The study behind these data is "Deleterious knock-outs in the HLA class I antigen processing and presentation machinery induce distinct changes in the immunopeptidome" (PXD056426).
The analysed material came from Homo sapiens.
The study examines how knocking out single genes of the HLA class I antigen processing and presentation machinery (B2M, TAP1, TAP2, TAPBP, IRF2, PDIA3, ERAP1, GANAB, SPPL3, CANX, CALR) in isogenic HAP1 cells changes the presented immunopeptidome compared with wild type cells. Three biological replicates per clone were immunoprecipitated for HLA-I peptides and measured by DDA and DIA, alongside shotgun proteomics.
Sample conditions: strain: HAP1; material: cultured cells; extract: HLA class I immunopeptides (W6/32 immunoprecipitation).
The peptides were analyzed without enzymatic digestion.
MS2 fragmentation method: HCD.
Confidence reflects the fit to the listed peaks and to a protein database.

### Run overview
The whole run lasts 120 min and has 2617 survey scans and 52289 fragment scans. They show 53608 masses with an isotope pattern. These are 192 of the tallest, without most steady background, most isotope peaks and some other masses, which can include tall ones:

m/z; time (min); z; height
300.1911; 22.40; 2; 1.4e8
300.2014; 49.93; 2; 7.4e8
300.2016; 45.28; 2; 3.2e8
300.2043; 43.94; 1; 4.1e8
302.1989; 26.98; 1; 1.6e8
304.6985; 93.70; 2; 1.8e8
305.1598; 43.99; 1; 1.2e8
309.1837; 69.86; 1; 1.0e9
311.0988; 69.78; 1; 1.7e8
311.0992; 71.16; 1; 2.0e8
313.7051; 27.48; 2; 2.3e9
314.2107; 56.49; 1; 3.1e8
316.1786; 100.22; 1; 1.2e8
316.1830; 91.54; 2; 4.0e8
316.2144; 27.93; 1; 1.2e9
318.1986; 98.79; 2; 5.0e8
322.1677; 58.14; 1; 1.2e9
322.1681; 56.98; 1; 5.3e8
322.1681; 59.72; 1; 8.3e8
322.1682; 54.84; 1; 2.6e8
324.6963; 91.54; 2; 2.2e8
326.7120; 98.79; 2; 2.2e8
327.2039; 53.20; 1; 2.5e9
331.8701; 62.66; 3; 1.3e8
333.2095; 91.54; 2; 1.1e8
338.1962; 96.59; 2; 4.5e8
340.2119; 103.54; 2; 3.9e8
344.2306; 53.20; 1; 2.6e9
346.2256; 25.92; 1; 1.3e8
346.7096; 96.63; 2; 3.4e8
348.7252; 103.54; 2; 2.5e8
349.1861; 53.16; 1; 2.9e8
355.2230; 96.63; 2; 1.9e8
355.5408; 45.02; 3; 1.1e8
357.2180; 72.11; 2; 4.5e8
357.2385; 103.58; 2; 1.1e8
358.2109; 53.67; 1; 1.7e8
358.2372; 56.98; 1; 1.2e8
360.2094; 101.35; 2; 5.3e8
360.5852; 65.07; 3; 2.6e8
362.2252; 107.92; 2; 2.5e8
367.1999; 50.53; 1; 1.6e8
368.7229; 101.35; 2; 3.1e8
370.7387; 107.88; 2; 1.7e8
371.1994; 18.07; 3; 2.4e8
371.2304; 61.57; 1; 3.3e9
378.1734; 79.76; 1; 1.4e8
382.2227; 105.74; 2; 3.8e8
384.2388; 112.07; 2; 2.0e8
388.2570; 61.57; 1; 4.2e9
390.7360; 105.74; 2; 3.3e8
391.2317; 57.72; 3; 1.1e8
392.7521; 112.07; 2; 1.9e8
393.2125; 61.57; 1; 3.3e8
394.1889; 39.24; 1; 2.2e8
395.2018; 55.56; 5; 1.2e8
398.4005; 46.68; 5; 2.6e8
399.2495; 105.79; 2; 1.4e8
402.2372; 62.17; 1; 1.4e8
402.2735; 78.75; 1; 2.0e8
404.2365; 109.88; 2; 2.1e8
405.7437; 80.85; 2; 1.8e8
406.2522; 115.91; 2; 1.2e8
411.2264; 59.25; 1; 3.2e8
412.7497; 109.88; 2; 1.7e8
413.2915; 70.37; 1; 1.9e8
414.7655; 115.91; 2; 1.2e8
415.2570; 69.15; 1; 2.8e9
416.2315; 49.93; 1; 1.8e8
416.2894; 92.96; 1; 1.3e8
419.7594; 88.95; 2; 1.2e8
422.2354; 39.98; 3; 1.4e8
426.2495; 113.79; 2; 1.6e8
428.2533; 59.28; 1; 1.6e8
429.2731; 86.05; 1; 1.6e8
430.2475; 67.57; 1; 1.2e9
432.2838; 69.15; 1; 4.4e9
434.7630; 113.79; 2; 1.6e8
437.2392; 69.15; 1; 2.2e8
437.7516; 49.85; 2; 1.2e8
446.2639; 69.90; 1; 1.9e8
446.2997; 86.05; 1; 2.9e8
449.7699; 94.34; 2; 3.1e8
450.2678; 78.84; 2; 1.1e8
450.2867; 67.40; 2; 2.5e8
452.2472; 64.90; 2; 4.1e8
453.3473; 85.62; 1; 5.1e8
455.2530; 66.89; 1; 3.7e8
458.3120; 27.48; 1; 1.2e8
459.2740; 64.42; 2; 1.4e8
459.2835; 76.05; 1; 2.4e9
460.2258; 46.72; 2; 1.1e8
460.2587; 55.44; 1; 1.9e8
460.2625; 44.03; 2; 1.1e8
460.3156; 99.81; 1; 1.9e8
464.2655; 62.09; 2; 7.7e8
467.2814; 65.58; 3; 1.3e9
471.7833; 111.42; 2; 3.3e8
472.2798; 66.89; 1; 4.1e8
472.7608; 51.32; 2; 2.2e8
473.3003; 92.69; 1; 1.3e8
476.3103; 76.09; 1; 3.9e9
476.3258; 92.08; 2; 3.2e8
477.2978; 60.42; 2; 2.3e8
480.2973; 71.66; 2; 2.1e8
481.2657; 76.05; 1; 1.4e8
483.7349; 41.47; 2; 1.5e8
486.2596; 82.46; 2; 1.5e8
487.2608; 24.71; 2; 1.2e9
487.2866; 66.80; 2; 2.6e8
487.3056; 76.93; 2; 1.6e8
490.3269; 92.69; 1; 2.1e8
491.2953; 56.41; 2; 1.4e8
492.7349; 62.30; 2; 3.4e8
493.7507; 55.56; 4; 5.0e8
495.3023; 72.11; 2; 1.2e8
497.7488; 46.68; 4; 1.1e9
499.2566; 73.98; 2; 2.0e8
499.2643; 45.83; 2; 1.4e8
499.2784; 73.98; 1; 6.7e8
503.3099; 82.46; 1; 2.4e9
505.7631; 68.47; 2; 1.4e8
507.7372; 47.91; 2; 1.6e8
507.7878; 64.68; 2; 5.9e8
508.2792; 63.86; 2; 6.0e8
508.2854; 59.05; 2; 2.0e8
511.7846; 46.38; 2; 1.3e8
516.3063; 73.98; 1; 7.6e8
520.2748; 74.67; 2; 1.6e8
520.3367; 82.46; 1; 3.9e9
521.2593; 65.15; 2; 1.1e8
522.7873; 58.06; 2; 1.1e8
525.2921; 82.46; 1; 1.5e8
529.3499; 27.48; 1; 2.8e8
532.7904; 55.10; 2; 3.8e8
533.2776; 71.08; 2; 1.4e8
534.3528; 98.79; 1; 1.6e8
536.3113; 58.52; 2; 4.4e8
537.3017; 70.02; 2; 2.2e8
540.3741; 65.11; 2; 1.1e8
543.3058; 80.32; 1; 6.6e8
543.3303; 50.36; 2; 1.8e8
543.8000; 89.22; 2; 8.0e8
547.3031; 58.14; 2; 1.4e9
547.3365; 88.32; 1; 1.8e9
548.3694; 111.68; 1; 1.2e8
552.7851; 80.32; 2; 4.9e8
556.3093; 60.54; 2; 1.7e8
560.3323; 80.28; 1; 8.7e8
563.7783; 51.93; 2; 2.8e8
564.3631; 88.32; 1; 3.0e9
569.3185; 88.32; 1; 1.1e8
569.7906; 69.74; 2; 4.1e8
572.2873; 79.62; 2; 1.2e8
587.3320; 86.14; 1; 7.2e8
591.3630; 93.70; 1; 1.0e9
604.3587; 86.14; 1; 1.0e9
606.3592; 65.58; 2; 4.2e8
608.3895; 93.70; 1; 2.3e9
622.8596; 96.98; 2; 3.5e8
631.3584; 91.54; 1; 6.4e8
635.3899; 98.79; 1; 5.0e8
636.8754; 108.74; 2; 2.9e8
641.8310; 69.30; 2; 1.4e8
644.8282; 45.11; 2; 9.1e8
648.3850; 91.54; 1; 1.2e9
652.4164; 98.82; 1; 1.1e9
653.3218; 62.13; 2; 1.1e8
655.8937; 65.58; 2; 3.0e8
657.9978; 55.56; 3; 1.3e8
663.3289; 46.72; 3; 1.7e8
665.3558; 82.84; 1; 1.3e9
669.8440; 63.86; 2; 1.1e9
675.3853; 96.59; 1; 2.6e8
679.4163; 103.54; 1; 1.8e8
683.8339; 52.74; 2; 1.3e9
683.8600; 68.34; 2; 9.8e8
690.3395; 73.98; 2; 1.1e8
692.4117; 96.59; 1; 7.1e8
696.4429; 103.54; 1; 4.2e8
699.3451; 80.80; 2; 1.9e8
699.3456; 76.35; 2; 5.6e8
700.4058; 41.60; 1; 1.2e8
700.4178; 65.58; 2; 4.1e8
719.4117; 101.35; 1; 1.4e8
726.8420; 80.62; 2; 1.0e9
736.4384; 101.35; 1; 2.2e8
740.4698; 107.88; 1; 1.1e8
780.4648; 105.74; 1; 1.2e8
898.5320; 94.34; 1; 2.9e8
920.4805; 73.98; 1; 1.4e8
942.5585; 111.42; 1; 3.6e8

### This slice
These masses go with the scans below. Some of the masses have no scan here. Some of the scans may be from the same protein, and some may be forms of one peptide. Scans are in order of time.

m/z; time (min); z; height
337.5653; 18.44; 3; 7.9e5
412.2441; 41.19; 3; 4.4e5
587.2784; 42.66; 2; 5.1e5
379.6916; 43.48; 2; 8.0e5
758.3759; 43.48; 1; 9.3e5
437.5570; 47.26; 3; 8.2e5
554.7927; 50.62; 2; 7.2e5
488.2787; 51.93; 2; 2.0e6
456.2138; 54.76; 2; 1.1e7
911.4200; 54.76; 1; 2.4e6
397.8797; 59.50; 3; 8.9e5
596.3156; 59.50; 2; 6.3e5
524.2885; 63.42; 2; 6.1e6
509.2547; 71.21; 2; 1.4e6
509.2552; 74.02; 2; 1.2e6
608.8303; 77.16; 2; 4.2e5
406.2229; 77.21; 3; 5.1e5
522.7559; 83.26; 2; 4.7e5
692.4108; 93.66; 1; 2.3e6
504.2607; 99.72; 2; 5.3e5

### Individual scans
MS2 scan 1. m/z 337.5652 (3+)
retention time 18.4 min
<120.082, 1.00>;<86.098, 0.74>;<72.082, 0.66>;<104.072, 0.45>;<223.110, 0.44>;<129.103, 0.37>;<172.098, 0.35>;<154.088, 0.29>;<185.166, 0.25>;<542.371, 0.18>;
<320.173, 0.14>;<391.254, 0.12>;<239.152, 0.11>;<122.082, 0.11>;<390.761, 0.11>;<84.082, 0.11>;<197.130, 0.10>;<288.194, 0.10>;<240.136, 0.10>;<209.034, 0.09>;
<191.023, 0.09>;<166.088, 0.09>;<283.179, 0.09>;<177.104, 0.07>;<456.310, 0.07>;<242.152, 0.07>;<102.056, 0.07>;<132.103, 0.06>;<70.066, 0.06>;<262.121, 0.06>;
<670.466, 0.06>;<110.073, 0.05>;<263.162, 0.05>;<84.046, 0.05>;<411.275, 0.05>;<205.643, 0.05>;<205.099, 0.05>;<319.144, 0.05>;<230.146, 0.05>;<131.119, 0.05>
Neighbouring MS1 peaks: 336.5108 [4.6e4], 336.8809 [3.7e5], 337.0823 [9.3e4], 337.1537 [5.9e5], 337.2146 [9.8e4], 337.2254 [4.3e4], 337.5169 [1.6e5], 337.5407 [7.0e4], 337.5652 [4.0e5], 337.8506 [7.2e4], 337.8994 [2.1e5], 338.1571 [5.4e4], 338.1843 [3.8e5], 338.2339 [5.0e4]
Leading candidate: VIQKPGKKL, near certain, 98%
Interpreted peaks:
y1: 132.103
y5: 542.371
y6: 670.466
y8^2: 456.310
y7-NH3^2: 391.254
a2: 185.166
internal KPG: 283.179
internal KPGK: 411.275
Imm-P: 70.066
Imm-V: 72.082
Imm-Q-NH3: 84.046
Imm-K-NH3: 84.082
Imm-L/I: 86.098

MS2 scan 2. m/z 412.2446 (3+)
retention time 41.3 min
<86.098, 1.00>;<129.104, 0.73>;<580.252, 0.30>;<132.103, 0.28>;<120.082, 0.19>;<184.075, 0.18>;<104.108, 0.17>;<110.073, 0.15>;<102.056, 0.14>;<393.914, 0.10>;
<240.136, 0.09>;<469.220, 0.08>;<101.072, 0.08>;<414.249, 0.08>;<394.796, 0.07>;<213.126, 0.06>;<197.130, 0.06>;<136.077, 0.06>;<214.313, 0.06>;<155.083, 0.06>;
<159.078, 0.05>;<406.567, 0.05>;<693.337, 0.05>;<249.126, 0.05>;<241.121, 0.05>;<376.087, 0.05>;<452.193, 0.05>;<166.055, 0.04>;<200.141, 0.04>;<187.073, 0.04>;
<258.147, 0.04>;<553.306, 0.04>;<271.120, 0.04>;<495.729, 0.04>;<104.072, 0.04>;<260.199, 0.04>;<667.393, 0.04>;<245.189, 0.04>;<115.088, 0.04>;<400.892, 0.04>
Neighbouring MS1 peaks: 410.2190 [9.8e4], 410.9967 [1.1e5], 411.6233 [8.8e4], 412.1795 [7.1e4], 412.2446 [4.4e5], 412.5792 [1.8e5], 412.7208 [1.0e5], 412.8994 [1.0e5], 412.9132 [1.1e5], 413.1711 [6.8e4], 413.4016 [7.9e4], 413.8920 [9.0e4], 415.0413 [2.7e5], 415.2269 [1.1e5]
Leading candidate: KEFIEKEAKL, very likely, 90%
Interpreted peaks:
y1: 132.103
y2: 260.199
b2: 258.147
b2-H2O: 240.136
b2-NH3: 241.121
parent-NH3^3: 406.567
Imm-L/I: 86.098
Imm-E: 102.056
Imm-F: 120.082

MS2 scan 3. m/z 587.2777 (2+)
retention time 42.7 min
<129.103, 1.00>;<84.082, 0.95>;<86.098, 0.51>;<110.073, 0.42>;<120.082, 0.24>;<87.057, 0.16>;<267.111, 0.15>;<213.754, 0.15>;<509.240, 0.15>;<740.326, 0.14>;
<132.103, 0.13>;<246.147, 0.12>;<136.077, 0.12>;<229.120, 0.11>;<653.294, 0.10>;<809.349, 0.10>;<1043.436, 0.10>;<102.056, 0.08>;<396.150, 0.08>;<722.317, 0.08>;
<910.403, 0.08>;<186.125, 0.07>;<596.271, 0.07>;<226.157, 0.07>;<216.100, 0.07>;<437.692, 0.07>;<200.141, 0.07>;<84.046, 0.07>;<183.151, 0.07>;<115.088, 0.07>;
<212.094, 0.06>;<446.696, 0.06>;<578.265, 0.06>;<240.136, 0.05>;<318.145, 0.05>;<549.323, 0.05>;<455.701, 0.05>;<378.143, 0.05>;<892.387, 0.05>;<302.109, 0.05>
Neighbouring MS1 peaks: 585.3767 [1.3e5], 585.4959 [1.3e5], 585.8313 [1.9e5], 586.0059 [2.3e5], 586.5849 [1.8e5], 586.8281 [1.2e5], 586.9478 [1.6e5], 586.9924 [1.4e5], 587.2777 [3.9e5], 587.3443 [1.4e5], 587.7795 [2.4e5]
Leading candidate: HEELSGSSTNL, near certain, 99%
Interpreted peaks:
y1: 132.103
y2: 246.147
b2: 267.111
b3: 396.150
b4: 509.240
b5: 596.271
b6: 653.294
b7: 740.326
y2-NH3: 229.120
b3-H2O: 378.143
b6-H2O^2: 318.145
b7-H2O: 722.317
b8-H2O: 809.349
b9-H2O: 910.403
b9-H2O^2: 455.701
Imm-E-H2O: 84.046
Imm-L/I: 86.098
Imm-N: 87.057
Imm-E: 102.056
Imm-H: 110.073

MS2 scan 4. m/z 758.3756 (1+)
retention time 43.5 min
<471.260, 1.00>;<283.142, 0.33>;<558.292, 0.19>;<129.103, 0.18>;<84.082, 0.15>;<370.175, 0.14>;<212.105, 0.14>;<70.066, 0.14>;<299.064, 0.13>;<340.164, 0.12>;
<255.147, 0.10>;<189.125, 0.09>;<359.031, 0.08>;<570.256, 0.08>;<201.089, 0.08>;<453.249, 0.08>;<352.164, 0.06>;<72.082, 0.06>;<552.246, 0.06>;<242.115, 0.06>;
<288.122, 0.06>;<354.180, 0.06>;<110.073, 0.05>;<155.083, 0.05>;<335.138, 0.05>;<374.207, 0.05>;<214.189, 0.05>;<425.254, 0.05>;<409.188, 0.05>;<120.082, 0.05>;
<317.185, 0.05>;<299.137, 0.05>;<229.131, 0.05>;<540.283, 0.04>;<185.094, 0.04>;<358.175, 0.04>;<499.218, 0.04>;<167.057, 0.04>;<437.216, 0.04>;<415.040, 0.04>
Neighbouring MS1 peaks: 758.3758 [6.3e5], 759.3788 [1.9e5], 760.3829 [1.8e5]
Leading candidate: AESPGGAGL, near certain, 99%
Interpreted peaks:
y2: 189.125
y4: 317.185
y5: 374.207
y6: 471.260
y7: 558.292
b2: 201.089
b3: 288.122
b6: 499.218
b7: 570.256
y7-H2O: 540.283
b7-H2O: 552.246
internal PG: 155.083
internal SP: 185.094
internal PGG: 212.105
internal SPG: 242.115
internal PGGA: 283.142
internal SPGG: 299.137
internal PGGAG: 340.164
Imm-P: 70.066

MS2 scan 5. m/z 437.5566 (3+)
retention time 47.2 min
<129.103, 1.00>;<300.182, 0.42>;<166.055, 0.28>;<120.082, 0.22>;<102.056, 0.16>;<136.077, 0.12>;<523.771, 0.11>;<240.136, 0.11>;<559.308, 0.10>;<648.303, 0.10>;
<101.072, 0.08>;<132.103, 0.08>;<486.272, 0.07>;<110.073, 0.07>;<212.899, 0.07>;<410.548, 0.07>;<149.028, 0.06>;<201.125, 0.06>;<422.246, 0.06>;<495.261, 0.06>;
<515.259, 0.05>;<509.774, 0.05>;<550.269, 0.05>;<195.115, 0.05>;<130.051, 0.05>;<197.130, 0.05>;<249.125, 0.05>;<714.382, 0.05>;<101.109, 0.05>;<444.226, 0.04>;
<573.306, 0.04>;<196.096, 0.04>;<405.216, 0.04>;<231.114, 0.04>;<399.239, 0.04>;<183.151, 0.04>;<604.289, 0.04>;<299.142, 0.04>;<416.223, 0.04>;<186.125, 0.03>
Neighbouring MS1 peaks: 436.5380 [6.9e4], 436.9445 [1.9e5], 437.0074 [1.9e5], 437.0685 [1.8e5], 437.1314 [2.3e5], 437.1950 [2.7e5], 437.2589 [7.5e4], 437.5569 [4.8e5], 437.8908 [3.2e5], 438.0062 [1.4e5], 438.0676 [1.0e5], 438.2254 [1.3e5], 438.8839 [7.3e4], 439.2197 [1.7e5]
Leading candidate: KEFQDLREVM[+15.9949], near certain, 99%
Interpreted peaks:
y1: 166.055
y4: 550.269
b3: 405.216
b5: 648.303
b8^2: 523.771
b9^2: 573.306
y2-CH4SO: 201.125
y4-CH4SO: 486.272
y6-CH4SO: 714.382
b2-H2O: 240.136
a1: 101.109
parent-CH4SO^3: 416.223
internal LRE: 399.239
Imm-Q: 101.072
Imm-E: 102.056
Imm-F: 120.082

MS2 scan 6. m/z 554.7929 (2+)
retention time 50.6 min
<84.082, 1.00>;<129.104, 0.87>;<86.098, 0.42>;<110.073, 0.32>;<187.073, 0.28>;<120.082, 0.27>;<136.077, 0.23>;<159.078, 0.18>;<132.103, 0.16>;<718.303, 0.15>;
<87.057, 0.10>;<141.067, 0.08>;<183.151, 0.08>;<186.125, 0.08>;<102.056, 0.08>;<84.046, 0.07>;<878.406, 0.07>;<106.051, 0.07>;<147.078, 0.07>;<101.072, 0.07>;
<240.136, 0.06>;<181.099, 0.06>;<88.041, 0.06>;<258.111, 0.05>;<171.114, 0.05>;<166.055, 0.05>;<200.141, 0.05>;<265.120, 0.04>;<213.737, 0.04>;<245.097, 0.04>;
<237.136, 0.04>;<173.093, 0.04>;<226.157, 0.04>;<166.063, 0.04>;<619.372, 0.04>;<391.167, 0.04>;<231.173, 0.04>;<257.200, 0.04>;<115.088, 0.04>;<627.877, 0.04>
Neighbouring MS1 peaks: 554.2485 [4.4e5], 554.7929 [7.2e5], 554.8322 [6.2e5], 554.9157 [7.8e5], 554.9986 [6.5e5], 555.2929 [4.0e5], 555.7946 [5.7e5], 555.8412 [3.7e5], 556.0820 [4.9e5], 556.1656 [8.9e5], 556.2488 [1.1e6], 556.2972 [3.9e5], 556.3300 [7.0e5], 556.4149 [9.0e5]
Leading candidate: GEASQKYNVL, very likely, 90%
Interpreted peaks:
y1: 132.103
y2: 231.173
b2: 187.073
b3: 258.111
b8: 878.406
a2: 159.078
Imm-E-H2O: 84.046
Imm-K-NH3: 84.082
Imm-L/I: 86.098
Imm-N: 87.057
Imm-Q: 101.072
Imm-E: 102.056
Imm-Y: 136.077

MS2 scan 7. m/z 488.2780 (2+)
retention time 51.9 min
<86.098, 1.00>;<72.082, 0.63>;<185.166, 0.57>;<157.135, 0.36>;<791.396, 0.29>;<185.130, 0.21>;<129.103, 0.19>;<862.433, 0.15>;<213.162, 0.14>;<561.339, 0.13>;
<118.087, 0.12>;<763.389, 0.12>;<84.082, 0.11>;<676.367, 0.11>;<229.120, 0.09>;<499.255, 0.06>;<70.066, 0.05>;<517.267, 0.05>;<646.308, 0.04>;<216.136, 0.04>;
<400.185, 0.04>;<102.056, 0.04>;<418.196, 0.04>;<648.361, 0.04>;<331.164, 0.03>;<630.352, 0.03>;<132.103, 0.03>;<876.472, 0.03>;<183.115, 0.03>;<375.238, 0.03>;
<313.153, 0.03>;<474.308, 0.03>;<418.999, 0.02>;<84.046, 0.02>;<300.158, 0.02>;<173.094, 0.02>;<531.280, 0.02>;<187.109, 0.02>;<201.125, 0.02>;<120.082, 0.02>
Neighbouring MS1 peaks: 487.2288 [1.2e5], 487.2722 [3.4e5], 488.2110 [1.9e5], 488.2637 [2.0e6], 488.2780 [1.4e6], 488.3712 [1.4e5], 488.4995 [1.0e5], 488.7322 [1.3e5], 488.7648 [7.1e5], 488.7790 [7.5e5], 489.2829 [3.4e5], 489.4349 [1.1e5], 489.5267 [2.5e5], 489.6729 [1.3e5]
Leading candidate: VLDSKSVEV, near certain, 99%
Interpreted peaks:
y1: 118.087
y6: 648.361
y7: 763.389
y8: 876.472
b2: 213.162
b6: 630.352
y2-H2O: 229.120
a2: 185.166
internal SV: 187.109
internal SK: 216.136
internal DSK-H2O: 313.153
internal DSK: 331.164
internal DSKS: 418.196
Imm-V: 72.082
Imm-E-H2O: 84.046
Imm-K-NH3: 84.082
Imm-L/I: 86.098
Imm-E: 102.056
Another precursor seems to contribute: LADDSVRSL/2 at m/z 488.26, with y1 132.103, b2 185.130, b3 300.158, y3 375.238, y4 474.308, y5 561.339, y6 676.367, y7 791.396, y8 862.433

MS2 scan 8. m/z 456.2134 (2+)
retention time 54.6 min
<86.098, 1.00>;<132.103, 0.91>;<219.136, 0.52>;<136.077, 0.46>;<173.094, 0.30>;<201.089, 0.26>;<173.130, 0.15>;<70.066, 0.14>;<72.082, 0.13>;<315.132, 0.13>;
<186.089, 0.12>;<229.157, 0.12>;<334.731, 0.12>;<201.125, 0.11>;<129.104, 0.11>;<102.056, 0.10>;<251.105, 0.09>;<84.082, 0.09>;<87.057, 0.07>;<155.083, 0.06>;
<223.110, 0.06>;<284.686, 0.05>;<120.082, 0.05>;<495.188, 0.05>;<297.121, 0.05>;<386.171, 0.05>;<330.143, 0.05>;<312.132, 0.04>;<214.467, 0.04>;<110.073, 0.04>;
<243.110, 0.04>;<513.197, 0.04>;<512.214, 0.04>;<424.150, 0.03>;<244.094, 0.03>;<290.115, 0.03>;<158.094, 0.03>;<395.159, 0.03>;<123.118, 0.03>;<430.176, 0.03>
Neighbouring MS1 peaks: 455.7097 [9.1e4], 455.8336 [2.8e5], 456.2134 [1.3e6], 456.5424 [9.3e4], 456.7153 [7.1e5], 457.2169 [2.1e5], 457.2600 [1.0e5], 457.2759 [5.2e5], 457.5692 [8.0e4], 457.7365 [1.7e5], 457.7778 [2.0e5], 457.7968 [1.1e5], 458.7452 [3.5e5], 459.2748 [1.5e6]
Leading candidate: AENAGSYSL, near certain, 99%
Interpreted peaks:
y1: 132.103
y2: 219.136
b2: 201.089
b3: 315.132
b4: 386.171
y2-H2O: 201.125
b3-H2O: 297.121
b6-H2O: 512.214
b6-NH3: 513.197
a2: 173.094
internal NA-CO: 158.094
internal NA: 186.089
internal SY-CO: 223.110
internal NAG: 243.110
internal EN: 244.094
internal SY: 251.105
internal NAGS: 330.143
internal GSYS: 395.159
Imm-L/I: 86.098
Imm-N: 87.057
Imm-E: 102.056
Imm-Y: 136.077

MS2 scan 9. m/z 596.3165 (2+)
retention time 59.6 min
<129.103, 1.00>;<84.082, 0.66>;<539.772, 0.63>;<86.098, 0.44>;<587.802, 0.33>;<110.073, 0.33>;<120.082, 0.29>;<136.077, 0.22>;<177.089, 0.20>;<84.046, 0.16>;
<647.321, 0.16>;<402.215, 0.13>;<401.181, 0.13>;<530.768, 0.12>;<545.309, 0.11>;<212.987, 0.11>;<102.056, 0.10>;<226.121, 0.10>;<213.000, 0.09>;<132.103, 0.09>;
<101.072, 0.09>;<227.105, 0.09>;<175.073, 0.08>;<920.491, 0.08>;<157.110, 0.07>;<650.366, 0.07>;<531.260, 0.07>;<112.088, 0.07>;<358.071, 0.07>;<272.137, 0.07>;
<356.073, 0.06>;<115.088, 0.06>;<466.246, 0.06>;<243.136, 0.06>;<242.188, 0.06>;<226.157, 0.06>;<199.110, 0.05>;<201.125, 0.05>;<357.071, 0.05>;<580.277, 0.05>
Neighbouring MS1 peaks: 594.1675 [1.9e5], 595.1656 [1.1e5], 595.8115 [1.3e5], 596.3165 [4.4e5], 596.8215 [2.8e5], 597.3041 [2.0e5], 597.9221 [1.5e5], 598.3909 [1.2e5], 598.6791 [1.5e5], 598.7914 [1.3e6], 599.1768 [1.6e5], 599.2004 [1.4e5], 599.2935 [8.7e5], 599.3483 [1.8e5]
Leading candidate: RDFLDRQEL, near certain, 99%
Interpreted peaks:
y1: 132.103
y4: 545.309
y7: 920.491
b2: 272.137
b5: 647.321
b6^2: 402.215
b7^2: 466.246
b8^2: 530.768
y2-H2O: 243.136
parent-NH3^2: 587.802
Imm-E-H2O: 84.046
Imm-L/I: 86.098
Imm-Q: 101.072
Imm-E: 102.056
Imm-R-NH3: 112.088
Imm-F: 120.082
b8^2 iso1: 531.260

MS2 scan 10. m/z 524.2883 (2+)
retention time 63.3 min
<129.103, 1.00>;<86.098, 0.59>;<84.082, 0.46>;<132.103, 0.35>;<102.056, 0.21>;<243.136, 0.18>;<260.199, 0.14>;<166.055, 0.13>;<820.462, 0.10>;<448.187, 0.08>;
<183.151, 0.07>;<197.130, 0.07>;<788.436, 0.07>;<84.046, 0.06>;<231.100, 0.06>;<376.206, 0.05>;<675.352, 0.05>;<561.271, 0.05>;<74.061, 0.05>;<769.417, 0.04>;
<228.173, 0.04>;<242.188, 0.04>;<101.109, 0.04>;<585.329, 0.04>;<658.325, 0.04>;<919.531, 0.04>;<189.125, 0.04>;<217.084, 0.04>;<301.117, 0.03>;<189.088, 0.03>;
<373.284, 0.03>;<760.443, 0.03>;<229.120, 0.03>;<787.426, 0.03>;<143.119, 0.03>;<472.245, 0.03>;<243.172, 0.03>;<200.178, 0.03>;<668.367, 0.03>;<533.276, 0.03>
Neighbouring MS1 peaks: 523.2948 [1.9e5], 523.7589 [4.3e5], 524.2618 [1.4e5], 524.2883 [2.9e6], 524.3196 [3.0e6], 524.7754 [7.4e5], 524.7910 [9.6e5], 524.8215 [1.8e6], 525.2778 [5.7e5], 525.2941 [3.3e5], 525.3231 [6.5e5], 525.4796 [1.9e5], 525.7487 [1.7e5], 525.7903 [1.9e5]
Leading candidate: KVDELTTEI, near certain, 99%
Interpreted peaks:
y1: 132.103
b2: 228.173
b4: 472.245
b5: 585.329
b7: 787.426
y2-H2O: 243.136
b6-H2O: 668.367
b7-H2O: 769.417
a1: 101.109
a2: 200.178
Imm-T: 74.061
Imm-E-H2O: 84.046
Imm-K-NH3: 84.082
Imm-L/I: 86.098
Imm-E: 102.056

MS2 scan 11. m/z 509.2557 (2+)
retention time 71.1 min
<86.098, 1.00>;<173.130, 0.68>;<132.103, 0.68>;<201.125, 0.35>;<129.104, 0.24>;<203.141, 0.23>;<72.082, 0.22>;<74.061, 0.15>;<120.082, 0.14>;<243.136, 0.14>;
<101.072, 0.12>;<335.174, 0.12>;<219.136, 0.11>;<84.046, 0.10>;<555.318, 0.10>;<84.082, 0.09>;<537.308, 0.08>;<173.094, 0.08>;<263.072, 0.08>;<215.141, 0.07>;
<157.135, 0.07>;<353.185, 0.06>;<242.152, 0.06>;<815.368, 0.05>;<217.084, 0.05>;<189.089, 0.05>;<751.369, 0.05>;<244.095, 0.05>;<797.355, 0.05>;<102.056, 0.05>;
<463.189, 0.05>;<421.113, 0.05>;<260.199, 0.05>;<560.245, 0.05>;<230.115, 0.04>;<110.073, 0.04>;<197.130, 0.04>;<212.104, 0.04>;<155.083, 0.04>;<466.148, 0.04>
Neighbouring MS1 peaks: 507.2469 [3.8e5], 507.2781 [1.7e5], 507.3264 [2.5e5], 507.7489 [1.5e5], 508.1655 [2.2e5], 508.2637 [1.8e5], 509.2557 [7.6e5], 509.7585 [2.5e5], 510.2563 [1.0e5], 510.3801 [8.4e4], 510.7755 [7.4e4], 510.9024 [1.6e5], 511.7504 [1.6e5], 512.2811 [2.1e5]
Leading candidate: SLM[+15.9949]DPPGTAL, near certain, 99%
Interpreted peaks:
y1: 132.103
y2: 203.141
y6: 555.318
b2: 201.125
b4: 463.189
b5: 560.245
b8: 815.368
y6-H2O: 537.308
b8-CH4SO: 751.369
b8-H2O: 797.355
a2: 173.130
internal PG: 155.083
internal TA: 173.094
internal GTA-H2O: 212.104
internal GTA: 230.115
internal M[+15.9949]D: 263.072
internal PPGT: 353.185
Imm-T: 74.061
Imm-L/I: 86.098

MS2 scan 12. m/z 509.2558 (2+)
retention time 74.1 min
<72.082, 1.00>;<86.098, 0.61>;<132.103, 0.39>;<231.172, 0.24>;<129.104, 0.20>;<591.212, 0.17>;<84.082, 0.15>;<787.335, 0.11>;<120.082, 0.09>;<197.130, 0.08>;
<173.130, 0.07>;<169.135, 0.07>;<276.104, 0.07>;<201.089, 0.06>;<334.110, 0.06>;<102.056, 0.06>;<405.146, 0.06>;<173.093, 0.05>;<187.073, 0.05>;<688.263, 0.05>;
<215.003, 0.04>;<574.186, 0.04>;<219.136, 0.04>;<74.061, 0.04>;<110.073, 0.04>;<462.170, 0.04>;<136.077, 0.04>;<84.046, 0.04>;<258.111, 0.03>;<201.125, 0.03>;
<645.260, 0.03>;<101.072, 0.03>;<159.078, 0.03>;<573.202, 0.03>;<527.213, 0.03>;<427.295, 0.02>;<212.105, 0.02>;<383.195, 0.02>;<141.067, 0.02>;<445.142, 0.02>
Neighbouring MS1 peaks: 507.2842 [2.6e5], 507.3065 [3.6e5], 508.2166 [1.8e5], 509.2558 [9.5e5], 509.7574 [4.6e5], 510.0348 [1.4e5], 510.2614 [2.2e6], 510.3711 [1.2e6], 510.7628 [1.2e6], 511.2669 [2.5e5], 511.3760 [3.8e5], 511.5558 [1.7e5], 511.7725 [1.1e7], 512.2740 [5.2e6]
Leading candidate: GEM[+15.9949]QEPVVL, near certain, 99%
Interpreted peaks:
y1: 132.103
y2: 231.172
y4: 427.295
b2: 187.073
b3: 334.110
b4: 462.170
b5: 591.212
b6: 688.263
b7: 787.335
b4-NH3: 445.142
b5-CH4SO: 527.213
b5-H2O: 573.202
b5-NH3: 574.186
a2: 159.078
internal PV-CO: 169.135
internal PV: 197.130
internal QE: 258.111
internal M[+15.9949]Q: 276.104
internal EM[+15.9949]Q: 405.146
Imm-V: 72.082
Imm-E-H2O: 84.046
Imm-L/I: 86.098
Imm-Q: 101.072
Imm-E: 102.056

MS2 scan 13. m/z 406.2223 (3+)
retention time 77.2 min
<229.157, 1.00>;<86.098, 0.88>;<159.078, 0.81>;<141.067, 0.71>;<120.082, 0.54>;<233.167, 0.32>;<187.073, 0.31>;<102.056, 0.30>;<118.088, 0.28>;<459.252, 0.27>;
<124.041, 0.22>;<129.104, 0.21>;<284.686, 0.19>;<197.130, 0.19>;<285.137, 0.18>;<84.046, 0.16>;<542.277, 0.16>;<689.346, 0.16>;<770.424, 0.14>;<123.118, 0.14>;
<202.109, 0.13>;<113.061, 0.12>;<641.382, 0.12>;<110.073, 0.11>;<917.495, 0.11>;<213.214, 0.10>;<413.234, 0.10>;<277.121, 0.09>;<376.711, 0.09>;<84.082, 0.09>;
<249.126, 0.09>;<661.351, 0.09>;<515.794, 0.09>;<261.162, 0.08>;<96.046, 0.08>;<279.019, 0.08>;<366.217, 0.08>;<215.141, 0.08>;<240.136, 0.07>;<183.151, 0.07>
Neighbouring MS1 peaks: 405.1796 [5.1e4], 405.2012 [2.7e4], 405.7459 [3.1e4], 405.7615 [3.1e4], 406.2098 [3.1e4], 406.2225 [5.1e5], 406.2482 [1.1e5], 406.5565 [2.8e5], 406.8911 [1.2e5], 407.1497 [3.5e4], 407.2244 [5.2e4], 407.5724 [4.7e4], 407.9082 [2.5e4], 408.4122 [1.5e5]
Leading candidate: GEIFEKFHPI, near certain, 99%
Interpreted peaks:
y2: 229.157
y3: 366.217
y5: 641.382
y6: 770.424
y7: 917.495
y7^2: 459.252
y8^2: 515.794
b2: 187.073
y6-H2O^2: 376.711
a2: 159.078
internal IF-CO: 233.167
internal FE-CO: 249.126
internal IF: 261.162
internal FE: 277.121
internal FH: 285.137
internal KFH: 413.234
internal EKFH: 542.277
Imm-E-H2O: 84.046
Imm-K-NH3: 84.082
Imm-L/I: 86.098
Imm-E: 102.056
Imm-H: 110.073
Imm-F: 120.082

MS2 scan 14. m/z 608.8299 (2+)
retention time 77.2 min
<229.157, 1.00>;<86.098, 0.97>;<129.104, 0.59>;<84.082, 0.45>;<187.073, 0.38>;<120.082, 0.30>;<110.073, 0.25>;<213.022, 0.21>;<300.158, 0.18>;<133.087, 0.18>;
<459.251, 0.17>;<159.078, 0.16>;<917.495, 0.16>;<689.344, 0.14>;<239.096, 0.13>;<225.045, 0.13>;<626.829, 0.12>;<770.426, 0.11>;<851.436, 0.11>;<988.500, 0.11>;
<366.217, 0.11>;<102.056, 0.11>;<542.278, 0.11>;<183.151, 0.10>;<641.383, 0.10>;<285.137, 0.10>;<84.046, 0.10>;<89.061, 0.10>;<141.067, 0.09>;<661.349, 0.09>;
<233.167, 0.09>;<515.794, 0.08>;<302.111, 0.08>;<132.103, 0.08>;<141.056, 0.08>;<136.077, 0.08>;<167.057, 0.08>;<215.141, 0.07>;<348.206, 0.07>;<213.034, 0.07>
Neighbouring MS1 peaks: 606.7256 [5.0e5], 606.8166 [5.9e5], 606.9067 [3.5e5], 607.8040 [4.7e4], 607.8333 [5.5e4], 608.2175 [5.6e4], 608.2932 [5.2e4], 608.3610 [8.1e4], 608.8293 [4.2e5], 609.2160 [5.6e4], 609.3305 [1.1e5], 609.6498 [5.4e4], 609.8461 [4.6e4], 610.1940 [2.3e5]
Same neutral mass as scan 13, in a different charge state and at about the same time. Recurring here: that scan's b2, y2, y3, y5, y6, y7, y7^2 and y8^2.
Leading candidate: GEIFEKFHPI, near certain, 99%
Interpreted peaks:
y1: 132.103
y2: 229.157
y3: 366.217
y5: 641.383
y6: 770.426
y7: 917.495
y7^2: 459.251
y8^2: 515.794
b2: 187.073
b3: 300.158
b7: 851.436
b8: 988.500
y3-H2O: 348.206
a2: 159.078
internal FH: 285.137
internal EKFH: 542.278
Imm-E-H2O: 84.046
Imm-K-NH3: 84.082
Imm-L/I: 86.098
Imm-E: 102.056
Imm-H: 110.073
Imm-F: 120.082

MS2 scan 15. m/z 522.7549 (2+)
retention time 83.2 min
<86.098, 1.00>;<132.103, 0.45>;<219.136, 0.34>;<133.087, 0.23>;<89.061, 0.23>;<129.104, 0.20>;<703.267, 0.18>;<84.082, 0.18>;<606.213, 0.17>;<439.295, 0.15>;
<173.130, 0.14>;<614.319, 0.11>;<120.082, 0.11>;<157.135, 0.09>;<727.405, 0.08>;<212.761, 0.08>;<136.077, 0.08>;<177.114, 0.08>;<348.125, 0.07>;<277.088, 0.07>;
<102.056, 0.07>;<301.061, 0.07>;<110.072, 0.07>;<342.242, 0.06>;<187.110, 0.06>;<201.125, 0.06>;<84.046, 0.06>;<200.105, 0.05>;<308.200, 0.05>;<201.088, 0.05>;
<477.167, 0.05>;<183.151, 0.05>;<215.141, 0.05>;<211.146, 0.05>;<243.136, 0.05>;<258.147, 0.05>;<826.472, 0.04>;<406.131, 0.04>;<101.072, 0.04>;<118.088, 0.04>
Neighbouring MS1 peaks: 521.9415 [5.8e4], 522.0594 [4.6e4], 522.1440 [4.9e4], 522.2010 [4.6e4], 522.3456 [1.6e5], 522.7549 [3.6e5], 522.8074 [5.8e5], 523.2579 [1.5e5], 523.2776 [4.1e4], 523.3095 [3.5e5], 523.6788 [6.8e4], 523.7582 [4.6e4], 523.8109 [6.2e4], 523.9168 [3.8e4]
Leading candidate: AEM[+15.9949]EEPPLL, near certain, 99%
Interpreted peaks:
y1: 132.103
y3: 342.242
y4: 439.295
b2: 201.088
b3: 348.125
b4: 477.167
b5: 606.213
b6: 703.267
internal PL-CO: 183.151
internal PL: 211.146
internal EM[+15.9949]: 277.088
internal PPL: 308.200
internal EM[+15.9949]E: 406.131
Imm-E-H2O: 84.046
Imm-L/I: 86.098
Imm-E: 102.056

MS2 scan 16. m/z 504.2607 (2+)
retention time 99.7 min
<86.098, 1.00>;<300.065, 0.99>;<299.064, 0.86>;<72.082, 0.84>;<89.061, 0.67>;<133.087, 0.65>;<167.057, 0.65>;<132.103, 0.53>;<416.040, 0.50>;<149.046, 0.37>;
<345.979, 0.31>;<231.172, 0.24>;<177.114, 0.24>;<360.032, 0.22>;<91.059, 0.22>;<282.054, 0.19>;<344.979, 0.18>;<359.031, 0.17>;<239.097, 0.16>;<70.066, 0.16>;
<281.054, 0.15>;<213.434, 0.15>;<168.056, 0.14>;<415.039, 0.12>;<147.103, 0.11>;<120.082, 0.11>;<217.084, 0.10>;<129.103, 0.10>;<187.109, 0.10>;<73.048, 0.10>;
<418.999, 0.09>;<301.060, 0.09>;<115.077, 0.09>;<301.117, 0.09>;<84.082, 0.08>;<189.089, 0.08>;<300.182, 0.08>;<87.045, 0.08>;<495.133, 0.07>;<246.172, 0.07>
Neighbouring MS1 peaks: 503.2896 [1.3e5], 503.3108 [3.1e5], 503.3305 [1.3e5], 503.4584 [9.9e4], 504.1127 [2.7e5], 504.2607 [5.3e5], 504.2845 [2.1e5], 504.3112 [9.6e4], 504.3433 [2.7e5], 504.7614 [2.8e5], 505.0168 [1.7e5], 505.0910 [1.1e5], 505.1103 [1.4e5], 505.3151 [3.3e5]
Leading candidate: SEFNDAIVI, very likely, 90%
Interpreted peaks:
y1: 132.103
y2: 231.172
b2: 217.084
a2: 189.089
internal NDA: 301.117
Imm-V: 72.082
Imm-L/I: 86.098
Imm-F: 120.082

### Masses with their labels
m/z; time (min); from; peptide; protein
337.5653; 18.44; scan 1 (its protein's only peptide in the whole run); VIQKPGKKL; HMBOX1 (rests on one peptide)
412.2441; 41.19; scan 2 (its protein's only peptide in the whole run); KEFIEKEAKL; EEA1 (rests on one peptide)
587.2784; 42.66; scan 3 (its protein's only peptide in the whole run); HEELSGSSTNL; MEIS2 (rests on one peptide)
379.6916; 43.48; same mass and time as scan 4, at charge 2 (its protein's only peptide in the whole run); AESPGGAGL; INAFM1 (rests on one peptide)
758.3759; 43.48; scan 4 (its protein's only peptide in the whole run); AESPGGAGL; INAFM1 (rests on one peptide)
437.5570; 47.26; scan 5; KEFQDLREVM[+15.9949]; GLE1
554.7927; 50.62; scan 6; GEASQKYNVL; MED13L
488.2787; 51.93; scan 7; VLDSKSVEV; CENPF
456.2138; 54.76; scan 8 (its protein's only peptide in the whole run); AENAGSYSL; TDG (rests on one peptide)
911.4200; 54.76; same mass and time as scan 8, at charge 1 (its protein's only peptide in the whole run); AENAGSYSL; TDG (rests on one peptide)
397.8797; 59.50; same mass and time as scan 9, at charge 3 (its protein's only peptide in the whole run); RDFLDRQEL; ZNF275 (rests on one peptide)
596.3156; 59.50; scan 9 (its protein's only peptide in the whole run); RDFLDRQEL; ZNF275 (rests on one peptide)
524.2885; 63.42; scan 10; KVDELTTEI; CENPF
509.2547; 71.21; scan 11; SLM[+15.9949]DPPGTAL; MED24
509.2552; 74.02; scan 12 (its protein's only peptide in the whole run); GEM[+15.9949]QEPVVL; EXTL3 (rests on one peptide)
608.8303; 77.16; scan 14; GEIFEKFHPI; NDUFC2
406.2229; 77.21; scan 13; GEIFEKFHPI; NDUFC2
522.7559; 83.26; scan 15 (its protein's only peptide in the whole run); AEM[+15.9949]EEPPLL; MTMR2 (rests on one peptide)
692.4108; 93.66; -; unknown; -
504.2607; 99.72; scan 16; SEFNDAIVI; NEURL4

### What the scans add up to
- Scans 7 and 10: 2 peptides of Centromere protein F (CENPF, P49454). These scans cover residues 685-693 and 2835-2843 of its 3114 residues.